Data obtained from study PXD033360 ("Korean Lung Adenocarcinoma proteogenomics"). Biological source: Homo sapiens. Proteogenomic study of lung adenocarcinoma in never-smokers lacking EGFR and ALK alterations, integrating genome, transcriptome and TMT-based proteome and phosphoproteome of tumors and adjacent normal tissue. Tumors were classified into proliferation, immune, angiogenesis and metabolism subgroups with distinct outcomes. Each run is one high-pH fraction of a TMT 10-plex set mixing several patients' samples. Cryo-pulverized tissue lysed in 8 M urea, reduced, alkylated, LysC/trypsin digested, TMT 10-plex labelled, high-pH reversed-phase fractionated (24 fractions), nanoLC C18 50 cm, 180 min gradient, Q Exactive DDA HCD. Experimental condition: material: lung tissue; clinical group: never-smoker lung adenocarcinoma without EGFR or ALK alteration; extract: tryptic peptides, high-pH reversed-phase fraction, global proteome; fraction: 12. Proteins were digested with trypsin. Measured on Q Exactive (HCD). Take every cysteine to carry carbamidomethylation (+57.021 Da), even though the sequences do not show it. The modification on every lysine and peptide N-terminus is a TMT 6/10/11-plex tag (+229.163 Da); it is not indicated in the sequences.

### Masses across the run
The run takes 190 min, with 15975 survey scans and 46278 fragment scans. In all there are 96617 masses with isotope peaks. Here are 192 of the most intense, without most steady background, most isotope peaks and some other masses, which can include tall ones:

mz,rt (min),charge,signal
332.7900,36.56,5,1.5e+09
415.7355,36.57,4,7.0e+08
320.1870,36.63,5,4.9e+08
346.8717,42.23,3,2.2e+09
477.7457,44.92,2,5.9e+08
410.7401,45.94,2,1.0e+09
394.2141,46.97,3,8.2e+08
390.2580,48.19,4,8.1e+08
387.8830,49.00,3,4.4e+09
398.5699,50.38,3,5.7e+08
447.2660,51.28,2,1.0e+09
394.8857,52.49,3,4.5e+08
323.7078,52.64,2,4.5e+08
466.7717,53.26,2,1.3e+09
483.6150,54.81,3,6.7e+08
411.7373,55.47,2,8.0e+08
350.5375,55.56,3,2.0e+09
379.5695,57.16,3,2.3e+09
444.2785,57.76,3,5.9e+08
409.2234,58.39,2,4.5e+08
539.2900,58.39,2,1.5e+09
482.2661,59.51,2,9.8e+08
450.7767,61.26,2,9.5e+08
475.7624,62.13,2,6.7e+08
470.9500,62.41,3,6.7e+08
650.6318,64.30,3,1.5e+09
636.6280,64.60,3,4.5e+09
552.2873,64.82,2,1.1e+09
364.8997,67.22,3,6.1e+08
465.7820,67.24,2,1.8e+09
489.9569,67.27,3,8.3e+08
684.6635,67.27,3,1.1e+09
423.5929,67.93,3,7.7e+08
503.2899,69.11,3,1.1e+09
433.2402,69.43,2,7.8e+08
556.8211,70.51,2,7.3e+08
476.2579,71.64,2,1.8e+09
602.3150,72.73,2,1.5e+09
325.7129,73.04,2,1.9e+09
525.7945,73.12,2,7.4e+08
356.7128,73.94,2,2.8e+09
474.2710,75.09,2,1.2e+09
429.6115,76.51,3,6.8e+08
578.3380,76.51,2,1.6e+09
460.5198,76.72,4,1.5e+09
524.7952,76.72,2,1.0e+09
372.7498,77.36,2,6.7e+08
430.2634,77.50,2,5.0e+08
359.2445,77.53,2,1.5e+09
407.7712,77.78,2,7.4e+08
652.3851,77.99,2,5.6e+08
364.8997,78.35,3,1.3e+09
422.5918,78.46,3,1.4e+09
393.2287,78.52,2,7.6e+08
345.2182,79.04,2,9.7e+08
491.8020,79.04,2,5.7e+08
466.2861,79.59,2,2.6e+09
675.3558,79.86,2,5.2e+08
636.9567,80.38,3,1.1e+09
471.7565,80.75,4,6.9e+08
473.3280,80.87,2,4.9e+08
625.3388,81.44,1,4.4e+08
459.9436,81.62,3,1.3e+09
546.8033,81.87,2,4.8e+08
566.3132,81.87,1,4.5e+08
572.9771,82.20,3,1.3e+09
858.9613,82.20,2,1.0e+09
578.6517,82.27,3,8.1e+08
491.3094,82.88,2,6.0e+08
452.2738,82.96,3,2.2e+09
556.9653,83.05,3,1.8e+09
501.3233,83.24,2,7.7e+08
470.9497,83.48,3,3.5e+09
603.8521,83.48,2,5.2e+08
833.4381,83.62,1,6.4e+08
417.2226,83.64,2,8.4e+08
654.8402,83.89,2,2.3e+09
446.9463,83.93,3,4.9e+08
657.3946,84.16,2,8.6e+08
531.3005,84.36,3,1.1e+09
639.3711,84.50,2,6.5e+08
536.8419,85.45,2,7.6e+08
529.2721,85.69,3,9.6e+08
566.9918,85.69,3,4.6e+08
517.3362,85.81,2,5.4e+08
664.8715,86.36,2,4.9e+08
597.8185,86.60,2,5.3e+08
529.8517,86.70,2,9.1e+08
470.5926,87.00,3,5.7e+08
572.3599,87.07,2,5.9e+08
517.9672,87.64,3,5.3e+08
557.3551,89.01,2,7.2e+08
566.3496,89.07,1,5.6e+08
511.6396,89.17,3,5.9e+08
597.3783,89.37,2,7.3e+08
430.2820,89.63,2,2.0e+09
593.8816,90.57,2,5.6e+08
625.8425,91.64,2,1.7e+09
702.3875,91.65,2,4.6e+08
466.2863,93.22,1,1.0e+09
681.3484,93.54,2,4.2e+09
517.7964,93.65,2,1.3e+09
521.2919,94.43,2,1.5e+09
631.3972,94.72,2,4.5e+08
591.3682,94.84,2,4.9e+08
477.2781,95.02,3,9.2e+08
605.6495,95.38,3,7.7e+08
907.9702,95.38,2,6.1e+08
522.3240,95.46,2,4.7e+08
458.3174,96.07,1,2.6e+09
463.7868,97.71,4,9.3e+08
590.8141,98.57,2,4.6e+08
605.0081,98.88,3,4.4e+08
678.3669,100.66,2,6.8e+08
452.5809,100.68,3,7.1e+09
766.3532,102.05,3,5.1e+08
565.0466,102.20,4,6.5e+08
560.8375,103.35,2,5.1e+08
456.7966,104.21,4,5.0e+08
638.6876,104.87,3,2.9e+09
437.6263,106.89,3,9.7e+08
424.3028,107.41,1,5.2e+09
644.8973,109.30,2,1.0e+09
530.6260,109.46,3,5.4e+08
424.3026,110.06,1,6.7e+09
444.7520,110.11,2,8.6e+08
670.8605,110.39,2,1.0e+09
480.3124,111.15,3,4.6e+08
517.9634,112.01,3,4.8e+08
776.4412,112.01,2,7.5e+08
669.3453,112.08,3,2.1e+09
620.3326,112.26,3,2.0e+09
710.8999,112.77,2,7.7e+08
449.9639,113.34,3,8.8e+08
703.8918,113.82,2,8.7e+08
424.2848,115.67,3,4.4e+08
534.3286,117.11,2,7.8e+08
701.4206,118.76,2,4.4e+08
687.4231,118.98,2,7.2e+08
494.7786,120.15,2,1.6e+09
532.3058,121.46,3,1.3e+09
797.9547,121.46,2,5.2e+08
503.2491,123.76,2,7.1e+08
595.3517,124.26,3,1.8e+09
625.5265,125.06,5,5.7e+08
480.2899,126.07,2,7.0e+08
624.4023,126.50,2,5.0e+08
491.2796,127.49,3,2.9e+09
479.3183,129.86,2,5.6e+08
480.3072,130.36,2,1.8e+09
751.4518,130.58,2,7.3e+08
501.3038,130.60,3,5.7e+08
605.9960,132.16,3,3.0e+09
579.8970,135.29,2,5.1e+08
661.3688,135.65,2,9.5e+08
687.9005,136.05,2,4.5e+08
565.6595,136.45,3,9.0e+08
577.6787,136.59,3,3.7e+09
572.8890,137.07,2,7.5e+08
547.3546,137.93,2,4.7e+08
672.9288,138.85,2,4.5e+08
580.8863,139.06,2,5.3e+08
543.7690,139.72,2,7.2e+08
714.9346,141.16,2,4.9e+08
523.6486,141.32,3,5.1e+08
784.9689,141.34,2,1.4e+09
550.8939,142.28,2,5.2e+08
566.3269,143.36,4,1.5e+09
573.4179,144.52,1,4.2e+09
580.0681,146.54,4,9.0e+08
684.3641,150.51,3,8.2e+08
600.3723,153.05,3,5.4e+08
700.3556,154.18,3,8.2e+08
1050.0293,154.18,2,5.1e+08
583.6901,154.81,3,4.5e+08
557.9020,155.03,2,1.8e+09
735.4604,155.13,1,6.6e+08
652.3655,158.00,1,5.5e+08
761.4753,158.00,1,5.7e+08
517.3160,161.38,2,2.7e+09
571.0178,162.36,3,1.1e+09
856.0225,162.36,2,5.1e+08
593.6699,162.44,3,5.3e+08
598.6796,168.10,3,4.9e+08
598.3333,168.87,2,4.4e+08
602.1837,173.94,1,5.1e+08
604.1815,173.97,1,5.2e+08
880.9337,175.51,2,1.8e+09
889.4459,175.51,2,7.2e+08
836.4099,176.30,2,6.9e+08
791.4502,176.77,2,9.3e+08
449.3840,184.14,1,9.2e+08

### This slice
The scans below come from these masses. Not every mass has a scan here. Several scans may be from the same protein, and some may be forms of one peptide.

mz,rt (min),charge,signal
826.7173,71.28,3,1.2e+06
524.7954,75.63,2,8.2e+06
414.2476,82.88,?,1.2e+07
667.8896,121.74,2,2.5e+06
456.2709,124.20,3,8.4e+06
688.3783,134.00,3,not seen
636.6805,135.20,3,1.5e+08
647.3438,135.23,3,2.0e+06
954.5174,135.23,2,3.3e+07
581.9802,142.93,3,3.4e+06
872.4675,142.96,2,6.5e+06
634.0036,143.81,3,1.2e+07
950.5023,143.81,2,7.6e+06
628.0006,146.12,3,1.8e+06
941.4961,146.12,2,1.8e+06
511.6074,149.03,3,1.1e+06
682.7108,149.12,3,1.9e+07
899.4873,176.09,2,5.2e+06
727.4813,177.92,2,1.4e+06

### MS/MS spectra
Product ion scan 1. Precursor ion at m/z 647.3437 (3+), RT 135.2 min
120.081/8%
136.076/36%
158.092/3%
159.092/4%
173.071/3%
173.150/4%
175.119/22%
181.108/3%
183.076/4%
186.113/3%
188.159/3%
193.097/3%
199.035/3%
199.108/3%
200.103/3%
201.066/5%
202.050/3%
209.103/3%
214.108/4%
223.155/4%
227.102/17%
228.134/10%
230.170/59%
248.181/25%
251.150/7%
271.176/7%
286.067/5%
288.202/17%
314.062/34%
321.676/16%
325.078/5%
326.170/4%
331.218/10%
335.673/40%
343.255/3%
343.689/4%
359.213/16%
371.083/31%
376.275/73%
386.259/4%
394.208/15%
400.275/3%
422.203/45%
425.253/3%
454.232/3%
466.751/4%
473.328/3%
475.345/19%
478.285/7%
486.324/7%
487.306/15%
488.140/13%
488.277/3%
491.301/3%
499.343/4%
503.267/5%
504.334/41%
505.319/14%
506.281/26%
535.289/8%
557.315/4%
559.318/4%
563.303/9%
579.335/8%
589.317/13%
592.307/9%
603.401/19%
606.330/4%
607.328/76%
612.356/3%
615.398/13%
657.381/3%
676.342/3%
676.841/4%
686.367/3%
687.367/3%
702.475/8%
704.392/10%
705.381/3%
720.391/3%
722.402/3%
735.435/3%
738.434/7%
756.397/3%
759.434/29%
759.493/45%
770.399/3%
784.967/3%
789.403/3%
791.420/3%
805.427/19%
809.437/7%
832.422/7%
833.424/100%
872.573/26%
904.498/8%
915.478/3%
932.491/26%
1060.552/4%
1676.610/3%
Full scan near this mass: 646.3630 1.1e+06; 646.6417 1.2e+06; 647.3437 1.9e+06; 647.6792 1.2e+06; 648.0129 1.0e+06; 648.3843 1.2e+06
Assigned peaks: 376.275 -> y_1, 504.334 -> y_2, 722.402 -> y_3, 809.437 -> y_4, 359.213 -> b_1, 506.281 -> b_2, 607.328 -> b_3, 833.424 -> b_5, 932.491 -> b_6, 1060.552 -> b_7, 486.324 -> y_2-H2O, 487.306 -> y_2-NH3, 704.392 -> y_3-H2O, 705.381 -> y_3-NH3, 791.420 -> y_4-H2O, 589.317 -> b_3-H2O, 686.367 -> b_4-H2O, 331.218 -> a_1, 478.285 -> a_2, 579.335 -> a_3, 805.427 -> a_5, 904.498 -> a_6, 326.170 -> internal PEV, 454.232 -> internal PEVQ, 120.081 -> Imm-F, 159.092 -> Imm-W, 230.170 -> cleaved tag
Hits:
#1 EFTPEVQASW(diox)QK: 0.90
From: Hemoglobin subunit gamma-2 (HBG2, P69892) (or a close relative)

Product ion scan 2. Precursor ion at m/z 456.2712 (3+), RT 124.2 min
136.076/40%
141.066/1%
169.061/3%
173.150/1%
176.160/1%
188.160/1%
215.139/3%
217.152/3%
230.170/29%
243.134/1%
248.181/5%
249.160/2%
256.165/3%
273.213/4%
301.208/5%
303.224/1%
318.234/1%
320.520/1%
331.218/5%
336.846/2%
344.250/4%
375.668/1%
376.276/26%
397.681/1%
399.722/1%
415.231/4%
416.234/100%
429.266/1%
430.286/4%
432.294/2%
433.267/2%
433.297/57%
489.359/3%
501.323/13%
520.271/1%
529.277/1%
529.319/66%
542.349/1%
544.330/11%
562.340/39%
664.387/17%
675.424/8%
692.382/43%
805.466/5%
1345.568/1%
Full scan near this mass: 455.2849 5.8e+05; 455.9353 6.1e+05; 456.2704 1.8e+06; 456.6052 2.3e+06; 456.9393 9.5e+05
Assigned peaks: 376.276 -> y_1, 433.297 -> y_2, 217.152 -> y_2 2+, 562.340 -> y_3, 675.424 -> y_4, 301.208 -> b_1, 416.234 -> b_2, 529.319 -> b_3, 692.382 -> b_4, 805.466 -> b_5, 544.330 -> y_3-H2O, 273.213 -> a_1, 501.323 -> a_3, 664.387 -> a_4, 215.139 -> internal LE-CO, 243.134 -> internal LE, 136.076 -> Imm-Y, 230.170 -> cleaved tag
Hits:
#1 ADLYLEGK: 0.99
From: Isoleucine--tRNA ligase, mitochondrial (IARS2, Q9NSE4)

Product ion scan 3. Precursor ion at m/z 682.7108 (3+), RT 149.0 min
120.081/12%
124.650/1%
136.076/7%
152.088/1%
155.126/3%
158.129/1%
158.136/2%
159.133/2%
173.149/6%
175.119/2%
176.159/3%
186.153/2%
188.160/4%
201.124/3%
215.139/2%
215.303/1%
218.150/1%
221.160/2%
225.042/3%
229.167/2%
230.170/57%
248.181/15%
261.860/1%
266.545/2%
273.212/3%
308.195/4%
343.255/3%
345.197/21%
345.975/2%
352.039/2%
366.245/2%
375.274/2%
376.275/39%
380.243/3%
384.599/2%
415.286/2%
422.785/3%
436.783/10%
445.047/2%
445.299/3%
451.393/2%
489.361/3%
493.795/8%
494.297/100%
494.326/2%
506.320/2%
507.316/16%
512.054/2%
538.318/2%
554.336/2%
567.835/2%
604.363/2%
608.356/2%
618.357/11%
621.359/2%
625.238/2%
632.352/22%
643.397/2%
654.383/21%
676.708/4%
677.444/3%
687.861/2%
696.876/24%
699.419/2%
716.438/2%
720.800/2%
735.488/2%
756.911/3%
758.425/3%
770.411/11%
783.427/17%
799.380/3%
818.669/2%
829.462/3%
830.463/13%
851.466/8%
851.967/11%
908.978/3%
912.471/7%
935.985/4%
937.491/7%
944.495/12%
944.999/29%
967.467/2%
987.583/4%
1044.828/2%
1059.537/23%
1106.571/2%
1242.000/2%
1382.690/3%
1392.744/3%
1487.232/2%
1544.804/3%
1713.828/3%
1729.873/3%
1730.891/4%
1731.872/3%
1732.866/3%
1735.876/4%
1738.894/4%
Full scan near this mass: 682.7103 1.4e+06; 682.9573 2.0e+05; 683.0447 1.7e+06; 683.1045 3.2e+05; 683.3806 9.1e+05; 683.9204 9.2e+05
Assigned peaks: 376.275 -> y_1, 507.316 -> y_2, 654.383 -> y_3, 783.427 -> y_4, 912.471 -> y_5, 1059.537 -> y_6, 851.466 -> y_10 2+, 345.197 -> b_1, 380.243 -> b_3 2+, 436.783 -> b_4 2+, 987.583 -> b_5, 494.297 -> b_5 2+, 567.835 -> b_6 2+, 632.352 -> b_7 2+, 1392.744 -> b_8, 696.876 -> b_8 2+, 770.411 -> b_9 2+, 687.861 -> b_8-H2O 2+, 676.708 -> parent-H2O 3+, 415.286 -> internal GK, 643.397 -> internal GKLD, 120.081 -> Imm-F, 230.170 -> cleaved tag, 851.967 -> y_10 2+ isotope
Hits:
#1 DGKLDFEEFMK: 0.99
From: Mitochondrial adenyl nucleotide antiporter SLC25A24 (SLC25A24, Q6NUK1)

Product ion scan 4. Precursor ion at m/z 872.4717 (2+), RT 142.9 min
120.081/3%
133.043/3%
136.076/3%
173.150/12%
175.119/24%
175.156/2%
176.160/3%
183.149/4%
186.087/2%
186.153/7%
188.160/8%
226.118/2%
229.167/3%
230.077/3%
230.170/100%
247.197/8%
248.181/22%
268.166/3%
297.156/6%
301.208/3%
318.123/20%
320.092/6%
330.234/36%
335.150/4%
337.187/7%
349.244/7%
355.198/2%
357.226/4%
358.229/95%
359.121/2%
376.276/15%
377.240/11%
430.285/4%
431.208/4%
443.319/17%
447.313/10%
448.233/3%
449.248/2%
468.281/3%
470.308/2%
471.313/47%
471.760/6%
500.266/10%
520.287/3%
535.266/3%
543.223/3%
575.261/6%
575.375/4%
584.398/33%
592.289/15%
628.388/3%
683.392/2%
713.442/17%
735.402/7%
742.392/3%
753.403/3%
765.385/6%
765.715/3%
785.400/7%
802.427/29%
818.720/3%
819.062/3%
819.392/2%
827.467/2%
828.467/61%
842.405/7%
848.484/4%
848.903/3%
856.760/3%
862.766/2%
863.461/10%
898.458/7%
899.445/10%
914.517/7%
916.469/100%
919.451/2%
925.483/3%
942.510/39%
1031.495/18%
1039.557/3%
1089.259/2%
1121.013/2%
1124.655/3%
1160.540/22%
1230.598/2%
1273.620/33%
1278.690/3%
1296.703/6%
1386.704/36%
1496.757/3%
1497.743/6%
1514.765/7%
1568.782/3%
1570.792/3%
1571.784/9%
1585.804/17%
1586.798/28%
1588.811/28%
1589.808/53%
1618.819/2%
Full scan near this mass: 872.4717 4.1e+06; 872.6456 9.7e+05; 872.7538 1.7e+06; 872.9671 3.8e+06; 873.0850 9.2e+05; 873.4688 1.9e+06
Assigned peaks: 175.119 -> y_1, 335.150 -> y_2, 448.233 -> y_3, 535.266 -> y_4, 592.289 -> y_5, 802.427 -> y_7, 916.469 -> y_8, 1031.495 -> y_9, 1160.540 -> y_10, 1273.620 -> y_11, 1386.704 -> y_12, 358.229 -> b_1, 471.313 -> b_2, 584.398 -> b_3, 713.442 -> b_4, 828.467 -> b_5, 942.510 -> b_6, 1039.557 -> b_7, 1296.703 -> b_10, 318.123 -> y_2-NH3, 431.208 -> y_3-NH3, 575.261 -> y_5-NH3, 785.400 -> y_7-NH3, 898.458 -> y_8-H2O, 899.445 -> y_8-NH3, 925.483 -> b_6-NH3, 1278.690 -> b_10-H2O, 330.234 -> a_1, 443.319 -> a_2, 914.517 -> a_6, 863.461 -> parent-H2O 2+, 230.077 -> internal DN, 268.166 -> internal PLG, 355.198 -> internal PLGS, 359.121 -> internal EDN, 468.281 -> internal PLGSL, 133.043 -> Imm-C(cam), 230.170 -> cleaved tag
Hits:
#1 QIIEDNPLGSLCR: 0.90
From: 1-phosphatidylinositol 4,5-bisphosphate phosphodiesterase gamma-2 (PLCG2, P16885)

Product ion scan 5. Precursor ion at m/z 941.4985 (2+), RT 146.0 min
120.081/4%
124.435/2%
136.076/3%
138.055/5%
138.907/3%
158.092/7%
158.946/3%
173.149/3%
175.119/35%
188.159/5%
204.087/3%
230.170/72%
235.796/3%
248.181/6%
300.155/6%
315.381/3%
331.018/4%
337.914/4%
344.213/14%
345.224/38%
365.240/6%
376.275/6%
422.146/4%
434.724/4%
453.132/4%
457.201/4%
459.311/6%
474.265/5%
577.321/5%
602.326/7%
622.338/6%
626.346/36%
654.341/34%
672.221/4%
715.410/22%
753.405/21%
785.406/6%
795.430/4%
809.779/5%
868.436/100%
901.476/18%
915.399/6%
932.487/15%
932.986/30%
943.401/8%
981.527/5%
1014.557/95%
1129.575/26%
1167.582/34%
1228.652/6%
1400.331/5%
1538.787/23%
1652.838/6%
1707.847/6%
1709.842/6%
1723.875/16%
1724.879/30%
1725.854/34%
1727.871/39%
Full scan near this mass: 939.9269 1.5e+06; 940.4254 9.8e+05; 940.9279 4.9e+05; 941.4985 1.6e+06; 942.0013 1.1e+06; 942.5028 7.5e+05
Assigned peaks: 175.119 -> y_1, 345.224 -> y_3, 474.265 -> y_4, 602.326 -> y_5, 715.410 -> y_6, 901.476 -> y_8, 1014.557 -> y_9, 1129.575 -> y_10, 1228.652 -> y_11, 1538.787 -> y_15, 344.213 -> b_1, 654.341 -> b_5, 753.405 -> b_6, 868.436 -> b_7, 981.527 -> b_8, 1167.582 -> b_10, 158.092 -> y_1-NH3, 626.346 -> a_5, 932.487 -> parent-H2O 2+, 932.986 -> parent-NH3 2+, 300.155 -> internal IGE, 230.170 -> cleaved tag
Hits:
#1 NGD(-h2o)GVVDIGELQEGLR: 0.85
From: Mitochondrial adenyl nucleotide antiporter SLC25A24 (SLC25A24, Q6NUK1)

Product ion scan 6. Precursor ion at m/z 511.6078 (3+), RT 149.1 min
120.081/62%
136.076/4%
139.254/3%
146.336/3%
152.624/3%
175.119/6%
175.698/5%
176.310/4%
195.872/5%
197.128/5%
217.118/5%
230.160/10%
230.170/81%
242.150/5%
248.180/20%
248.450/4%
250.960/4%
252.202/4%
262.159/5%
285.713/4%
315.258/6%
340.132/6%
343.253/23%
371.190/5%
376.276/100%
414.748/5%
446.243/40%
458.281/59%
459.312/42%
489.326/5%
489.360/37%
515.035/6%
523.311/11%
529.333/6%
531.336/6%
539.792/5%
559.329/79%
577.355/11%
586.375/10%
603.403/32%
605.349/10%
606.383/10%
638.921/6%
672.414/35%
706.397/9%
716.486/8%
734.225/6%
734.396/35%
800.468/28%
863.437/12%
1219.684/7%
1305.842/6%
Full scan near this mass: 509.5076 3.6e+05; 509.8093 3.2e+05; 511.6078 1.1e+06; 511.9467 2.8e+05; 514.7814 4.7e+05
Assigned peaks: 376.276 -> y_1, 523.311 -> y_2, 262.159 -> y_2 2+, 343.253 -> b_1, 458.281 -> b_2, 605.349 -> b_3, 734.396 -> b_4, 863.437 -> b_5, 459.312 -> y_2-CH4SO, 230.160 -> y_2-CH4SO 2+, 606.383 -> y_3-CH4SO, 315.258 -> a_1, 577.355 -> a_3, 706.397 -> a_4, 120.081 -> Imm-F, 230.170 -> cleaved tag
Hits:
#1 LDFEEFM(ox)K: 0.99
From: Mitochondrial adenyl nucleotide antiporter SLC25A24 (SLC25A24, Q6NUK1)

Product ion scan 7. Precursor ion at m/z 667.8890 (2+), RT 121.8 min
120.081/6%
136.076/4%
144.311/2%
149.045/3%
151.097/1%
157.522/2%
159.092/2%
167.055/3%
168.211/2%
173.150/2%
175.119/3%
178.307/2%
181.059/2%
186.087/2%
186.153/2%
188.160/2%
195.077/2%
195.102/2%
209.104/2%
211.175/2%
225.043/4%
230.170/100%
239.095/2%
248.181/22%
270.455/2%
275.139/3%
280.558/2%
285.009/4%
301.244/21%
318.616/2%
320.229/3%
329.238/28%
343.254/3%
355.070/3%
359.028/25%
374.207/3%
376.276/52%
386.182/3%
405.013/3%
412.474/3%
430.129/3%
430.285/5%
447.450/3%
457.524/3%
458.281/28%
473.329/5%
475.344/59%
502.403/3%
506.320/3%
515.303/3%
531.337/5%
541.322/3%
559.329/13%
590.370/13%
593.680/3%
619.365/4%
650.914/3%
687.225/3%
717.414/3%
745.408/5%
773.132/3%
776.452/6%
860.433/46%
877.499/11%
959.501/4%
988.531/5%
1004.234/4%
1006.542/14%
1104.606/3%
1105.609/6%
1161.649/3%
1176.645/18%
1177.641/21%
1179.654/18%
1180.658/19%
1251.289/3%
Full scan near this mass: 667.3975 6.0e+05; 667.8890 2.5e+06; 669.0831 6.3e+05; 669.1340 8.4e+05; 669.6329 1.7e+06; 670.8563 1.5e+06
Assigned peaks: 376.276 -> y_1, 475.344 -> y_2, 590.370 -> y_3, 776.452 -> y_4, 877.499 -> y_5, 1006.542 -> y_6, 329.238 -> b_1, 458.281 -> b_2, 559.329 -> b_3, 745.408 -> b_4, 860.433 -> b_5, 959.501 -> b_6, 988.531 -> y_6-H2O, 541.322 -> b_3-H2O, 301.244 -> a_1, 430.285 -> a_2, 531.337 -> a_3, 717.414 -> a_4, 159.092 -> Imm-W, 230.170 -> cleaved tag
Hits:
#1 VETWDVK: 0.99
From: Neurobeachin-like protein 2 (NBEAL2, Q6ZNJ1)

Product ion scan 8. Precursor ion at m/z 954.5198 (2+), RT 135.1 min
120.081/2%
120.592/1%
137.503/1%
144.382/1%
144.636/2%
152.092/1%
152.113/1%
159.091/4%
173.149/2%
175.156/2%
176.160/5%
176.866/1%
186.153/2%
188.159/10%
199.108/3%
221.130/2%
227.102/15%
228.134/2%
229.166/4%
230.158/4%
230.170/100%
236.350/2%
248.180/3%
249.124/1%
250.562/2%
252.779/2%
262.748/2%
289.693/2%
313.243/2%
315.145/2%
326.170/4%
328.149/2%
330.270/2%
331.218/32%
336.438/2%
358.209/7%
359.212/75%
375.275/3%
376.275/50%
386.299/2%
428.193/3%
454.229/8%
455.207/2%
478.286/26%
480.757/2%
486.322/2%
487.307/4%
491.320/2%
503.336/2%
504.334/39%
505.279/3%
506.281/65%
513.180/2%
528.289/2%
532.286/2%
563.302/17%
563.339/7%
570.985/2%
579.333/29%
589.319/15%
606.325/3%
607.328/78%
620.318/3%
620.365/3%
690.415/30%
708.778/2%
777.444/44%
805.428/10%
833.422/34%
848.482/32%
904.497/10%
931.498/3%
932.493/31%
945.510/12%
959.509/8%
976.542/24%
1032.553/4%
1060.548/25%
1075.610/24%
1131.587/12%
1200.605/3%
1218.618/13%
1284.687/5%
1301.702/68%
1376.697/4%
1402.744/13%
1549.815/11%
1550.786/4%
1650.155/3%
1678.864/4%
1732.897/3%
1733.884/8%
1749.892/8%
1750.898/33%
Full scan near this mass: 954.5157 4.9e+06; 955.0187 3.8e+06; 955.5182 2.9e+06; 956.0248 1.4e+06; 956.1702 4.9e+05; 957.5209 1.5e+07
Against scan 1, the neutral mass is about 31.98 Da lighter. The peaks in common include that scan's b_1, b_2, b_3, b_5, b_6, b_7, y_1 and y_2. Moved by the same mass: that scan's y_3 to 690.415, y_4 to 777.444.
Assigned peaks: 376.275 -> y_1, 504.334 -> y_2, 690.415 -> y_3, 777.444 -> y_4, 848.482 -> y_5, 976.542 -> y_6, 1075.610 -> y_7, 1301.702 -> y_9, 1402.744 -> y_10, 1549.815 -> y_11, 359.212 -> b_1, 506.281 -> b_2, 607.328 -> b_3, 833.422 -> b_5, 932.493 -> b_6, 1060.548 -> b_7, 1131.587 -> b_8, 1218.618 -> b_9, 486.322 -> y_2-H2O, 487.307 -> y_2-NH3, 959.509 -> y_6-NH3, 1284.687 -> y_9-NH3, 589.319 -> b_3-H2O, 1200.605 -> b_9-H2O, 331.218 -> a_1, 478.286 -> a_2, 579.333 -> a_3, 805.428 -> a_5, 904.497 -> a_6, 1032.553 -> a_7, 945.510 -> parent-H2O 2+, 199.108 -> internal TP, 221.130 -> internal FT-CO, 227.102 -> internal PE, 228.134 -> internal VQ, 249.124 -> internal FT, 315.145 -> internal WQ, 326.170 -> internal PEV, 328.149 -> internal TPE, 454.229 -> internal PEVQ, 120.081 -> Imm-F, 159.091 -> Imm-W, 230.170 -> cleaved tag
Hits:
#1 EFTPEVQASWQK: 0.99
From: Hemoglobin subunit gamma-2 (HBG2, P69892) (or a close relative)

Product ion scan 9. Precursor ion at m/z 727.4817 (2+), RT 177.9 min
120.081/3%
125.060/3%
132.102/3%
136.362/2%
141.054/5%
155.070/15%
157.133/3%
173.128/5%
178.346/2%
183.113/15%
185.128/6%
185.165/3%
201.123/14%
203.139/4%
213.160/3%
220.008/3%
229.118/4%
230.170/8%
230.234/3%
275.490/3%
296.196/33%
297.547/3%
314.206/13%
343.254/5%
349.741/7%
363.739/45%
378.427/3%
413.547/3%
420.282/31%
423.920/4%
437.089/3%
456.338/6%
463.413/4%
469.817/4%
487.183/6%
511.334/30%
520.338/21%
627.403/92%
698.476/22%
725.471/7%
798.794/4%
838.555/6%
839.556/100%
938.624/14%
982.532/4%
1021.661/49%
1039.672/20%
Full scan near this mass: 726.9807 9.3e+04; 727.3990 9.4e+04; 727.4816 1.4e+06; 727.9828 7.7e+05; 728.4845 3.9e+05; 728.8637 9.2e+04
Assigned peaks: 132.102 -> y_1, 203.139 -> y_2, 343.254 -> b_1, 456.338 -> b_2, 627.403 -> b_4, 839.556 -> b_6, 938.624 -> b_7, 1039.672 -> b_8, 185.128 -> y_2-H2O, 1021.661 -> b_8-H2O, 173.128 -> internal VT-CO, 183.113 -> internal VT-H2O, 185.165 -> internal VL-CO, 201.123 -> internal VT, 213.160 -> internal VL, 296.196 -> internal LVT-H2O, 314.206 -> internal LVT, 230.170 -> cleaved tag
Hits:
#1 LLGNVLVTVLAI: 0.99
From: Hemoglobin subunit gamma-2 (HBG2, P69892) (or a close relative)

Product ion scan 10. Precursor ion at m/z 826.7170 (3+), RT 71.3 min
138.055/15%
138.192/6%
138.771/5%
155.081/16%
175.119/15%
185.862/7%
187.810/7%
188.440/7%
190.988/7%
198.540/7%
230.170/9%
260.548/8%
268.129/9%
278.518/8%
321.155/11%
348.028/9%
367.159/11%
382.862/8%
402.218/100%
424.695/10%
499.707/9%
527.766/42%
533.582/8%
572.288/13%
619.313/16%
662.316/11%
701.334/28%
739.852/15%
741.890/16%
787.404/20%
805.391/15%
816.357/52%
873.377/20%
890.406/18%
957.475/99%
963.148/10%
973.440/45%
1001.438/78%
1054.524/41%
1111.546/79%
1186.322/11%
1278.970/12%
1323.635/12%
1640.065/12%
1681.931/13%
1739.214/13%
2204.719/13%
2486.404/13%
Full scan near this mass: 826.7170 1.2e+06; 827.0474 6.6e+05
Assigned peaks: 175.119 -> y_1, 619.313 -> y_6, 787.404 -> y_8, 957.475 -> y_10, 1054.524 -> y_11, 527.766 -> y_11 2+, 1111.546 -> y_12, 1323.635 -> y_14, 662.316 -> y_14 2+, 402.218 -> b_2, 572.288 -> b_4, 701.334 -> b_5, 816.357 -> b_6, 873.377 -> b_7, 1001.438 -> b_8, 973.440 -> y_21-H2O 2+, 155.081 -> internal PG, 268.129 -> internal GPP(ox), 367.159 -> internal PGPD, 230.170 -> cleaved tag
Hits:
#1 GDP(ox)GEDGQPGPDGPP(ox)GPAGTTGQR: 0.75
From: Collagen alpha-2(V) chain (COL5A2, P05997), if the peptide is right

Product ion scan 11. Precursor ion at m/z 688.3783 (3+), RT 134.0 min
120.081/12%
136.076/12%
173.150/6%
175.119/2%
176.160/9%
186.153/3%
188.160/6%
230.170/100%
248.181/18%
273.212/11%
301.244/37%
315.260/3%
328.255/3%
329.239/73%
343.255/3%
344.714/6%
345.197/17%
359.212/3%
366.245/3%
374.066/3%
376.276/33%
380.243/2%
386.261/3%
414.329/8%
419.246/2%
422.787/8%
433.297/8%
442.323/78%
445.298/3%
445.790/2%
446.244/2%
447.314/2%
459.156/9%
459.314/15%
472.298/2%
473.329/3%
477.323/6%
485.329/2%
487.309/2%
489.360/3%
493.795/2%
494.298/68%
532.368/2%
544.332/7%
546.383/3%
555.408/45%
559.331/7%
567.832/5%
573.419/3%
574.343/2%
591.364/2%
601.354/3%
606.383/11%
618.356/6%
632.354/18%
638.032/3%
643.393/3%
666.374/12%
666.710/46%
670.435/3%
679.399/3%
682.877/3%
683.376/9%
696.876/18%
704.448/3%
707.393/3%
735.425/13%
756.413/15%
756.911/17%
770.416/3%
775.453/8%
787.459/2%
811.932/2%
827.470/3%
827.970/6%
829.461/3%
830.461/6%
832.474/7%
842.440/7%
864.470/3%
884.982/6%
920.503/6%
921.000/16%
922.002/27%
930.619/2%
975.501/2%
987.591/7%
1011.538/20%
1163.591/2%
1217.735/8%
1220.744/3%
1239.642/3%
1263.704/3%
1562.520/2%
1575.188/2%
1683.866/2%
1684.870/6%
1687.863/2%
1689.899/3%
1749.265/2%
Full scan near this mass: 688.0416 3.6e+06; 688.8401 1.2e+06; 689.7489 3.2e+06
Assigned peaks: 376.276 -> y_1, 345.197 -> b_1, 380.243 -> b_3 2+, 987.591 -> b_5, 494.298 -> b_5 2+, 567.832 -> b_6 2+, 1263.704 -> b_7, 632.354 -> b_7 2+, 696.876 -> b_8 2+, 770.416 -> b_9 2+, 459.314 -> y_2-CH4SO, 606.383 -> y_3-CH4SO, 735.425 -> y_4-CH4SO, 864.470 -> y_5-CH4SO, 1011.538 -> y_6-CH4SO, 1239.642 -> y_8-CH4SO, 666.710 -> parent-CH4SO 3+, 120.081 -> Imm-F, 230.170 -> cleaved tag
Hits:
#1 DGKLDFEEFM(ox)K at M+1: 0.99
From: Mitochondrial adenyl nucleotide antiporter SLC25A24 (SLC25A24, Q6NUK1)

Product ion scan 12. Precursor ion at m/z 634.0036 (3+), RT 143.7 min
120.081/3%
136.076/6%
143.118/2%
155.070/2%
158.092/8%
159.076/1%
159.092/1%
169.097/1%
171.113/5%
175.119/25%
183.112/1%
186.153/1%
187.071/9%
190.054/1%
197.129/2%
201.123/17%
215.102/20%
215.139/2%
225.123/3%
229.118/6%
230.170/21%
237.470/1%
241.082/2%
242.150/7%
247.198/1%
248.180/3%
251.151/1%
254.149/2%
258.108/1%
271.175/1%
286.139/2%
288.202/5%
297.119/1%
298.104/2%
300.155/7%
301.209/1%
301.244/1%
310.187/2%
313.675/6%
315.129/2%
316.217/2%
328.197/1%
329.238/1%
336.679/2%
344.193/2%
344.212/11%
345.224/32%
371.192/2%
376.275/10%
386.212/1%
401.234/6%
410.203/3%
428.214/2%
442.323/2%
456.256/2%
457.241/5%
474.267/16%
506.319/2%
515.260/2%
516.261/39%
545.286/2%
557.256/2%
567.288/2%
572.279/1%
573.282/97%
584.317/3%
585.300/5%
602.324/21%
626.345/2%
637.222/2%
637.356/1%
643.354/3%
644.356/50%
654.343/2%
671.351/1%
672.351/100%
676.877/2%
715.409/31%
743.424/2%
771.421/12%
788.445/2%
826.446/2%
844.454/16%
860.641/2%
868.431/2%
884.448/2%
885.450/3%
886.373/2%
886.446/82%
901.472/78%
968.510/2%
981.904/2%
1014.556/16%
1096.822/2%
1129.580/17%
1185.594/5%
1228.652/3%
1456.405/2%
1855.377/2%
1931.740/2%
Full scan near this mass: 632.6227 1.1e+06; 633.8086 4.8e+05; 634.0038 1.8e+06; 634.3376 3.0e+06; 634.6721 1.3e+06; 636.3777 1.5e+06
Against scan 5, the neutral mass is about 18.01 Da heavier. Recurring here: scan 5's y_3, y_4, y_5, y_6, y_8, y_9, y_10 and y_11. Moved by the same mass: scan 5's b_5 to 672.351, b_6 to 771.421, b_7 to 886.446, b_10 to 1185.594.
Assigned peaks: 175.119 -> y_1, 288.202 -> y_2, 345.224 -> y_3, 474.267 -> y_4, 602.324 -> y_5, 715.409 -> y_6, 844.454 -> y_7, 901.472 -> y_8, 1014.556 -> y_9, 1129.580 -> y_10, 1228.652 -> y_11, 344.212 -> b_1, 401.234 -> b_2, 516.261 -> b_3, 573.282 -> b_4, 672.351 -> b_5, 771.421 -> b_6, 886.446 -> b_7, 1185.594 -> b_10, 158.092 -> y_1-NH3, 271.175 -> y_2-NH3, 328.197 -> y_3-NH3, 456.256 -> y_4-H2O, 457.241 -> y_4-NH3, 584.317 -> y_5-H2O, 585.300 -> y_5-NH3, 826.446 -> y_7-H2O, 884.448 -> y_8-NH3, 654.343 -> b_5-H2O, 868.431 -> b_7-H2O, 316.217 -> a_1, 545.286 -> a_4, 644.356 -> a_5, 743.424 -> a_6, 143.118 -> internal IG-CO, 159.076 -> internal GE-CO, 171.113 -> internal IG, 187.071 -> internal GE, 201.123 -> internal DI-CO, 215.102 -> internal VD, 229.118 -> internal DI, 242.150 -> internal LQ, 258.108 -> internal QE, 286.139 -> internal DIG, 297.119 -> internal QEG-H2O, 300.155 -> internal IGE, 315.129 -> internal QEG, 371.192 -> internal ELQ, 428.214 -> internal GELQ, 230.170 -> cleaved tag, 885.450 -> y_8-NH3 isotope
Hits:
#1 NGDGVVDIGELQEGLR: 0.99
From: Mitochondrial adenyl nucleotide antiporter SLC25A24 (SLC25A24, Q6NUK1)

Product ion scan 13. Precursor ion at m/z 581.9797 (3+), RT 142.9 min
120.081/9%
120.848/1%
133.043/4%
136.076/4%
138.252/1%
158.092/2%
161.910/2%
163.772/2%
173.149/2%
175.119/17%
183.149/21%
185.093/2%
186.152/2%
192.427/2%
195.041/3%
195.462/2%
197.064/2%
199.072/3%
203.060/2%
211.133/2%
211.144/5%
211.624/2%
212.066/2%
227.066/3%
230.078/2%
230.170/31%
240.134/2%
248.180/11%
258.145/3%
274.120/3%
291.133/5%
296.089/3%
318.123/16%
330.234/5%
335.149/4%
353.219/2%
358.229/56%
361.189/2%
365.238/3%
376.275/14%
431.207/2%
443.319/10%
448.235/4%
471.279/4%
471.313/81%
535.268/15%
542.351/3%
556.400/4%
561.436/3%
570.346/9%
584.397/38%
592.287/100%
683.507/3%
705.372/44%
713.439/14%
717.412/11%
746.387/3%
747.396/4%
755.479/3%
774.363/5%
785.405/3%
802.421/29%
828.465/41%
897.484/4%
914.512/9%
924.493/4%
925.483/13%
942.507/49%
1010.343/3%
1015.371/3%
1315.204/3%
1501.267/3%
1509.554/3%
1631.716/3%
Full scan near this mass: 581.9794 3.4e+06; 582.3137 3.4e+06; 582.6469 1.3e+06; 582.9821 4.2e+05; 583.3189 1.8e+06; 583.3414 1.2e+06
Same neutral mass as scan 4, in a different charge state and at about the same time. Shared peaks include scan 4's b_5, b_6, y_1, y_2, y_3, y_4, y_5 and y_7.
Assigned peaks: 175.119 -> y_1, 335.149 -> y_2, 448.235 -> y_3, 535.268 -> y_4, 592.287 -> y_5, 705.372 -> y_6, 802.421 -> y_7, 358.229 -> b_1, 471.313 -> b_2, 584.397 -> b_3, 713.439 -> b_4, 828.465 -> b_5, 942.507 -> b_6, 158.092 -> y_1-NH3, 318.123 -> y_2-NH3, 431.207 -> y_3-NH3, 924.493 -> b_6-H2O, 925.483 -> b_6-NH3, 330.234 -> a_1, 443.319 -> a_2, 556.400 -> a_3, 914.512 -> a_6, 183.149 -> internal PL-CO, 211.144 -> internal PL, 230.078 -> internal DN, 240.134 -> internal LGS-H2O, 258.145 -> internal LGS, 274.120 -> internal LC, 133.043 -> Imm-C(cam), 230.170 -> cleaved tag
Hits:
#1 QIIEDNPLGSLCR: 0.99
From: 1-phosphatidylinositol 4,5-bisphosphate phosphodiesterase gamma-2 (PLCG2, P16885)

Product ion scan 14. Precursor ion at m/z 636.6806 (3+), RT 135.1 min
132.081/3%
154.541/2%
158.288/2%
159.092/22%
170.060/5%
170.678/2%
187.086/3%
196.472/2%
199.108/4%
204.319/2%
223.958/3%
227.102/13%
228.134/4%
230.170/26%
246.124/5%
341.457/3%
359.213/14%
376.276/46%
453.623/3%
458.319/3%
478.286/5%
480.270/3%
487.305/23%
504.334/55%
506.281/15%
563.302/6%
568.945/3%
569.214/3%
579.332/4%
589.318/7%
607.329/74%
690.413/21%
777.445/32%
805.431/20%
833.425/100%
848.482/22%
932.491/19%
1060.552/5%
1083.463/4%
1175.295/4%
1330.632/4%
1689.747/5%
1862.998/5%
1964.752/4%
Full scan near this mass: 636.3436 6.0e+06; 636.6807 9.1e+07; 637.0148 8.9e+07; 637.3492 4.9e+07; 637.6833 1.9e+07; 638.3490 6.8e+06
Same neutral mass as scan 8, at another charge and at about the same time. The peaks in common include that scan's b_5, b_6, b_7, y_1, y_2, y_3, y_4 and y_5.
Assigned peaks: 376.276 -> y_1, 504.334 -> y_2, 690.413 -> y_3, 777.445 -> y_4, 848.482 -> y_5, 359.213 -> b_1, 506.281 -> b_2, 607.329 -> b_3, 833.425 -> b_5, 932.491 -> b_6, 1060.552 -> b_7, 487.305 -> y_2-NH3, 589.318 -> b_3-H2O, 478.286 -> a_2, 579.332 -> a_3, 805.431 -> a_5, 199.108 -> internal TP, 227.102 -> internal PE, 228.134 -> internal VQ, 159.092 -> Imm-W, 230.170 -> cleaved tag
Hits:
#1 EFTPEVQASWQK: 0.99
From: Hemoglobin subunit gamma-2 (HBG2, P69892) (or a close relative)

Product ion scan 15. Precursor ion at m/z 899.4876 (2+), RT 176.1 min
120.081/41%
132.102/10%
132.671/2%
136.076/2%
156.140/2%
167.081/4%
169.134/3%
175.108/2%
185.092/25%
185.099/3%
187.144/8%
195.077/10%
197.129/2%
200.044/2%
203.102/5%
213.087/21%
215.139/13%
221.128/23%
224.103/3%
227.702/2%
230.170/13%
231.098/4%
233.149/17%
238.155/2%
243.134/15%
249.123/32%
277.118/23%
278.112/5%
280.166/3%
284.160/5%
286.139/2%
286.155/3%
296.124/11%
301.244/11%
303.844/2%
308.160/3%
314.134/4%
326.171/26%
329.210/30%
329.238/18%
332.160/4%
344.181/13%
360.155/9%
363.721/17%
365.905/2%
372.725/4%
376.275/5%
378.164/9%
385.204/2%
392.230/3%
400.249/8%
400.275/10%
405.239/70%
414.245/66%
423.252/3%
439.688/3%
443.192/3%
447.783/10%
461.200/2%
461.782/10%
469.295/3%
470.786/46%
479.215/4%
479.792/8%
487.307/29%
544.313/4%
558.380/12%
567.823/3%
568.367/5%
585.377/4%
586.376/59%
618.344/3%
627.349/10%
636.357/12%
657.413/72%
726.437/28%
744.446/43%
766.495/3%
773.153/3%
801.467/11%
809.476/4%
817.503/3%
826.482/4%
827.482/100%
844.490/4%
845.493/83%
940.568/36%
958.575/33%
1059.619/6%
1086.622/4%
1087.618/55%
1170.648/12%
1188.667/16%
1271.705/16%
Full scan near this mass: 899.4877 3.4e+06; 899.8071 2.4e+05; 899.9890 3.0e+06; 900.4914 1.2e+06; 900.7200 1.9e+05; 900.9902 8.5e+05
Assigned peaks: 132.102 -> y_1, 233.149 -> y_2, 329.238 -> b_1, 400.275 -> b_2, 487.307 -> b_3, 586.376 -> b_4, 657.413 -> b_5, 744.446 -> b_6, 845.493 -> b_7, 958.575 -> b_8, 1087.618 -> b_9, 1188.667 -> b_10, 215.139 -> y_2-H2O, 344.181 -> y_3-H2O, 469.295 -> b_3-H2O, 568.367 -> b_4-H2O, 726.437 -> b_6-H2O, 827.482 -> b_7-H2O, 940.568 -> b_8-H2O, 1170.648 -> b_10-H2O, 1271.705 -> b_11-H2O, 301.244 -> a_1, 558.380 -> a_4, 817.503 -> a_7, 1059.619 -> a_9, 175.108 -> internal TT-CO, 185.092 -> internal TT-H2O, 203.102 -> internal TT, 213.087 -> internal ET-H2O, 221.128 -> internal TF-CO, 231.098 -> internal ET, 243.134 -> internal LE, 249.123 -> internal TF, 277.118 -> internal FE, 360.155 -> internal TFE-H2O, 378.164 -> internal TFE, 479.215 -> internal ETTF, 120.081 -> Imm-F, 230.170 -> cleaved tag
Hits:
#1 VASVASTLETTFETI: 0.99
From: Isoleucine--tRNA ligase, mitochondrial (IARS2, Q9NSE4)

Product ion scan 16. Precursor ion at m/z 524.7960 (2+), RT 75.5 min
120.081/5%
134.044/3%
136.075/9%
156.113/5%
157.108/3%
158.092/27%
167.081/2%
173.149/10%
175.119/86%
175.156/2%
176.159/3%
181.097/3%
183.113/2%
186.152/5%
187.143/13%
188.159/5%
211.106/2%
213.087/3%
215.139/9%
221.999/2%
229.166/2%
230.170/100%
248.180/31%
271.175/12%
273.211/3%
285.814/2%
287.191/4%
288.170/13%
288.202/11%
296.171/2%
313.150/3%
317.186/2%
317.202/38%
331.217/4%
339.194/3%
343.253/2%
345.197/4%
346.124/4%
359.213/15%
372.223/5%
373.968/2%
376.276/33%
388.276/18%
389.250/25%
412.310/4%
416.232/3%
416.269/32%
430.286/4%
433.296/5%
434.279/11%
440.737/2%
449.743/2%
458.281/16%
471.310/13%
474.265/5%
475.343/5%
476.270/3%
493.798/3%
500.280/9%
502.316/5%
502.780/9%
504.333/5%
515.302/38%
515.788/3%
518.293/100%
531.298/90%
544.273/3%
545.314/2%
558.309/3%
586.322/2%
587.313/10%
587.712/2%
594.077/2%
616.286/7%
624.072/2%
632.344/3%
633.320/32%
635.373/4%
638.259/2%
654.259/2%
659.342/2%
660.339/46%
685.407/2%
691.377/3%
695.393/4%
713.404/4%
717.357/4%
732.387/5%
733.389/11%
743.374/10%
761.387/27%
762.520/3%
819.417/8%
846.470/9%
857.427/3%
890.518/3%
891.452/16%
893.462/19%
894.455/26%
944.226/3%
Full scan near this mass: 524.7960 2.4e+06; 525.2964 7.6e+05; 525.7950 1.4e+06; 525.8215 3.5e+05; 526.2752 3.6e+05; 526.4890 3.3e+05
Assigned peaks: 175.119 -> y_1, 288.202 -> y_2, 389.250 -> y_3, 518.293 -> y_4, 633.320 -> y_5, 732.387 -> y_6, 317.202 -> b_1, 416.269 -> b_2, 531.298 -> b_3, 660.339 -> b_4, 761.387 -> b_5, 157.108 -> y_1-H2O, 158.092 -> y_1-NH3, 271.175 -> y_2-NH3, 372.223 -> y_3-NH3, 500.280 -> y_4-H2O, 743.374 -> b_5-H2O, 388.276 -> a_2, 632.344 -> a_4, 733.389 -> a_5, 515.788 -> parent-H2O 2+, 187.143 -> internal TL-CO, 215.139 -> internal TL, 346.124 -> internal DET, 230.170 -> cleaved tag
Hits:
#1 SVDETLR: 0.99
From: Peroxiredoxin-1 (PRDX1, Q06830) (or a close relative)

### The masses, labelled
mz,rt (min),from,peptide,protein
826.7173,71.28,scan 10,GDP(ox)GEDGQPGPDGPP(ox)GPAGTTGQR (uncertain),"COL5A2, if the peptide is right"
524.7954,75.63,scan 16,SVDETLR,PRDX1 (or a close relative)
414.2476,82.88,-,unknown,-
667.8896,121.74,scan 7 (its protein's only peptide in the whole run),VETWDVK,NBEAL2 (rests on one peptide)
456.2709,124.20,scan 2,ADLYLEGK,IARS2
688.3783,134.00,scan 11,DGKLDFEEFM(ox)K at M+1,SLC25A24
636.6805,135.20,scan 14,EFTPEVQASWQK,HBG2 (or a close relative)
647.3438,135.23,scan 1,EFTPEVQASW(diox)QK,HBG2 (or a close relative)
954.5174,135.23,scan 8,EFTPEVQASWQK,HBG2 (or a close relative)
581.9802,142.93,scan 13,QIIEDNPLGSLCR,PLCG2
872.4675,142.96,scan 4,QIIEDNPLGSLCR,PLCG2
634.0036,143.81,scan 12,NGDGVVDIGELQEGLR,SLC25A24
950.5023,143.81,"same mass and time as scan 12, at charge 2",NGDGVVDIGELQEGLR,SLC25A24
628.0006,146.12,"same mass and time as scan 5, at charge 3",NGD(-h2o)GVVDIGELQEGLR,SLC25A24
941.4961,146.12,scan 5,NGD(-h2o)GVVDIGELQEGLR,SLC25A24
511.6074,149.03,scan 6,LDFEEFM(ox)K,SLC25A24
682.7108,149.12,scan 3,DGKLDFEEFMK,SLC25A24
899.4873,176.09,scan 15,VASVASTLETTFETI,IARS2
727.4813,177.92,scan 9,LLGNVLVTVLAI,HBG2 (or a close relative)

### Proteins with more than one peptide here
- Scans 1, 8, 9 and 14: 2 peptides of Hemoglobin subunit gamma-2 (HBG2, P69892). These scans cover residues 106-117 and 122-133 of its 147 residues. Each could also come from a close relative.
- Scans 2 and 15: 2 peptides of Isoleucine--tRNA ligase, mitochondrial (IARS2, Q9NSE4). These scans cover residues 337-351 and 618-625 of its 1012 residues.
- Scans 3, 5, 6, 11 and 12: 3 peptides of Mitochondrial adenyl nucleotide antiporter SLC25A24 (SLC25A24, Q6NUK1). These scans cover residues 34-49 and 72-82 of its 477 residues.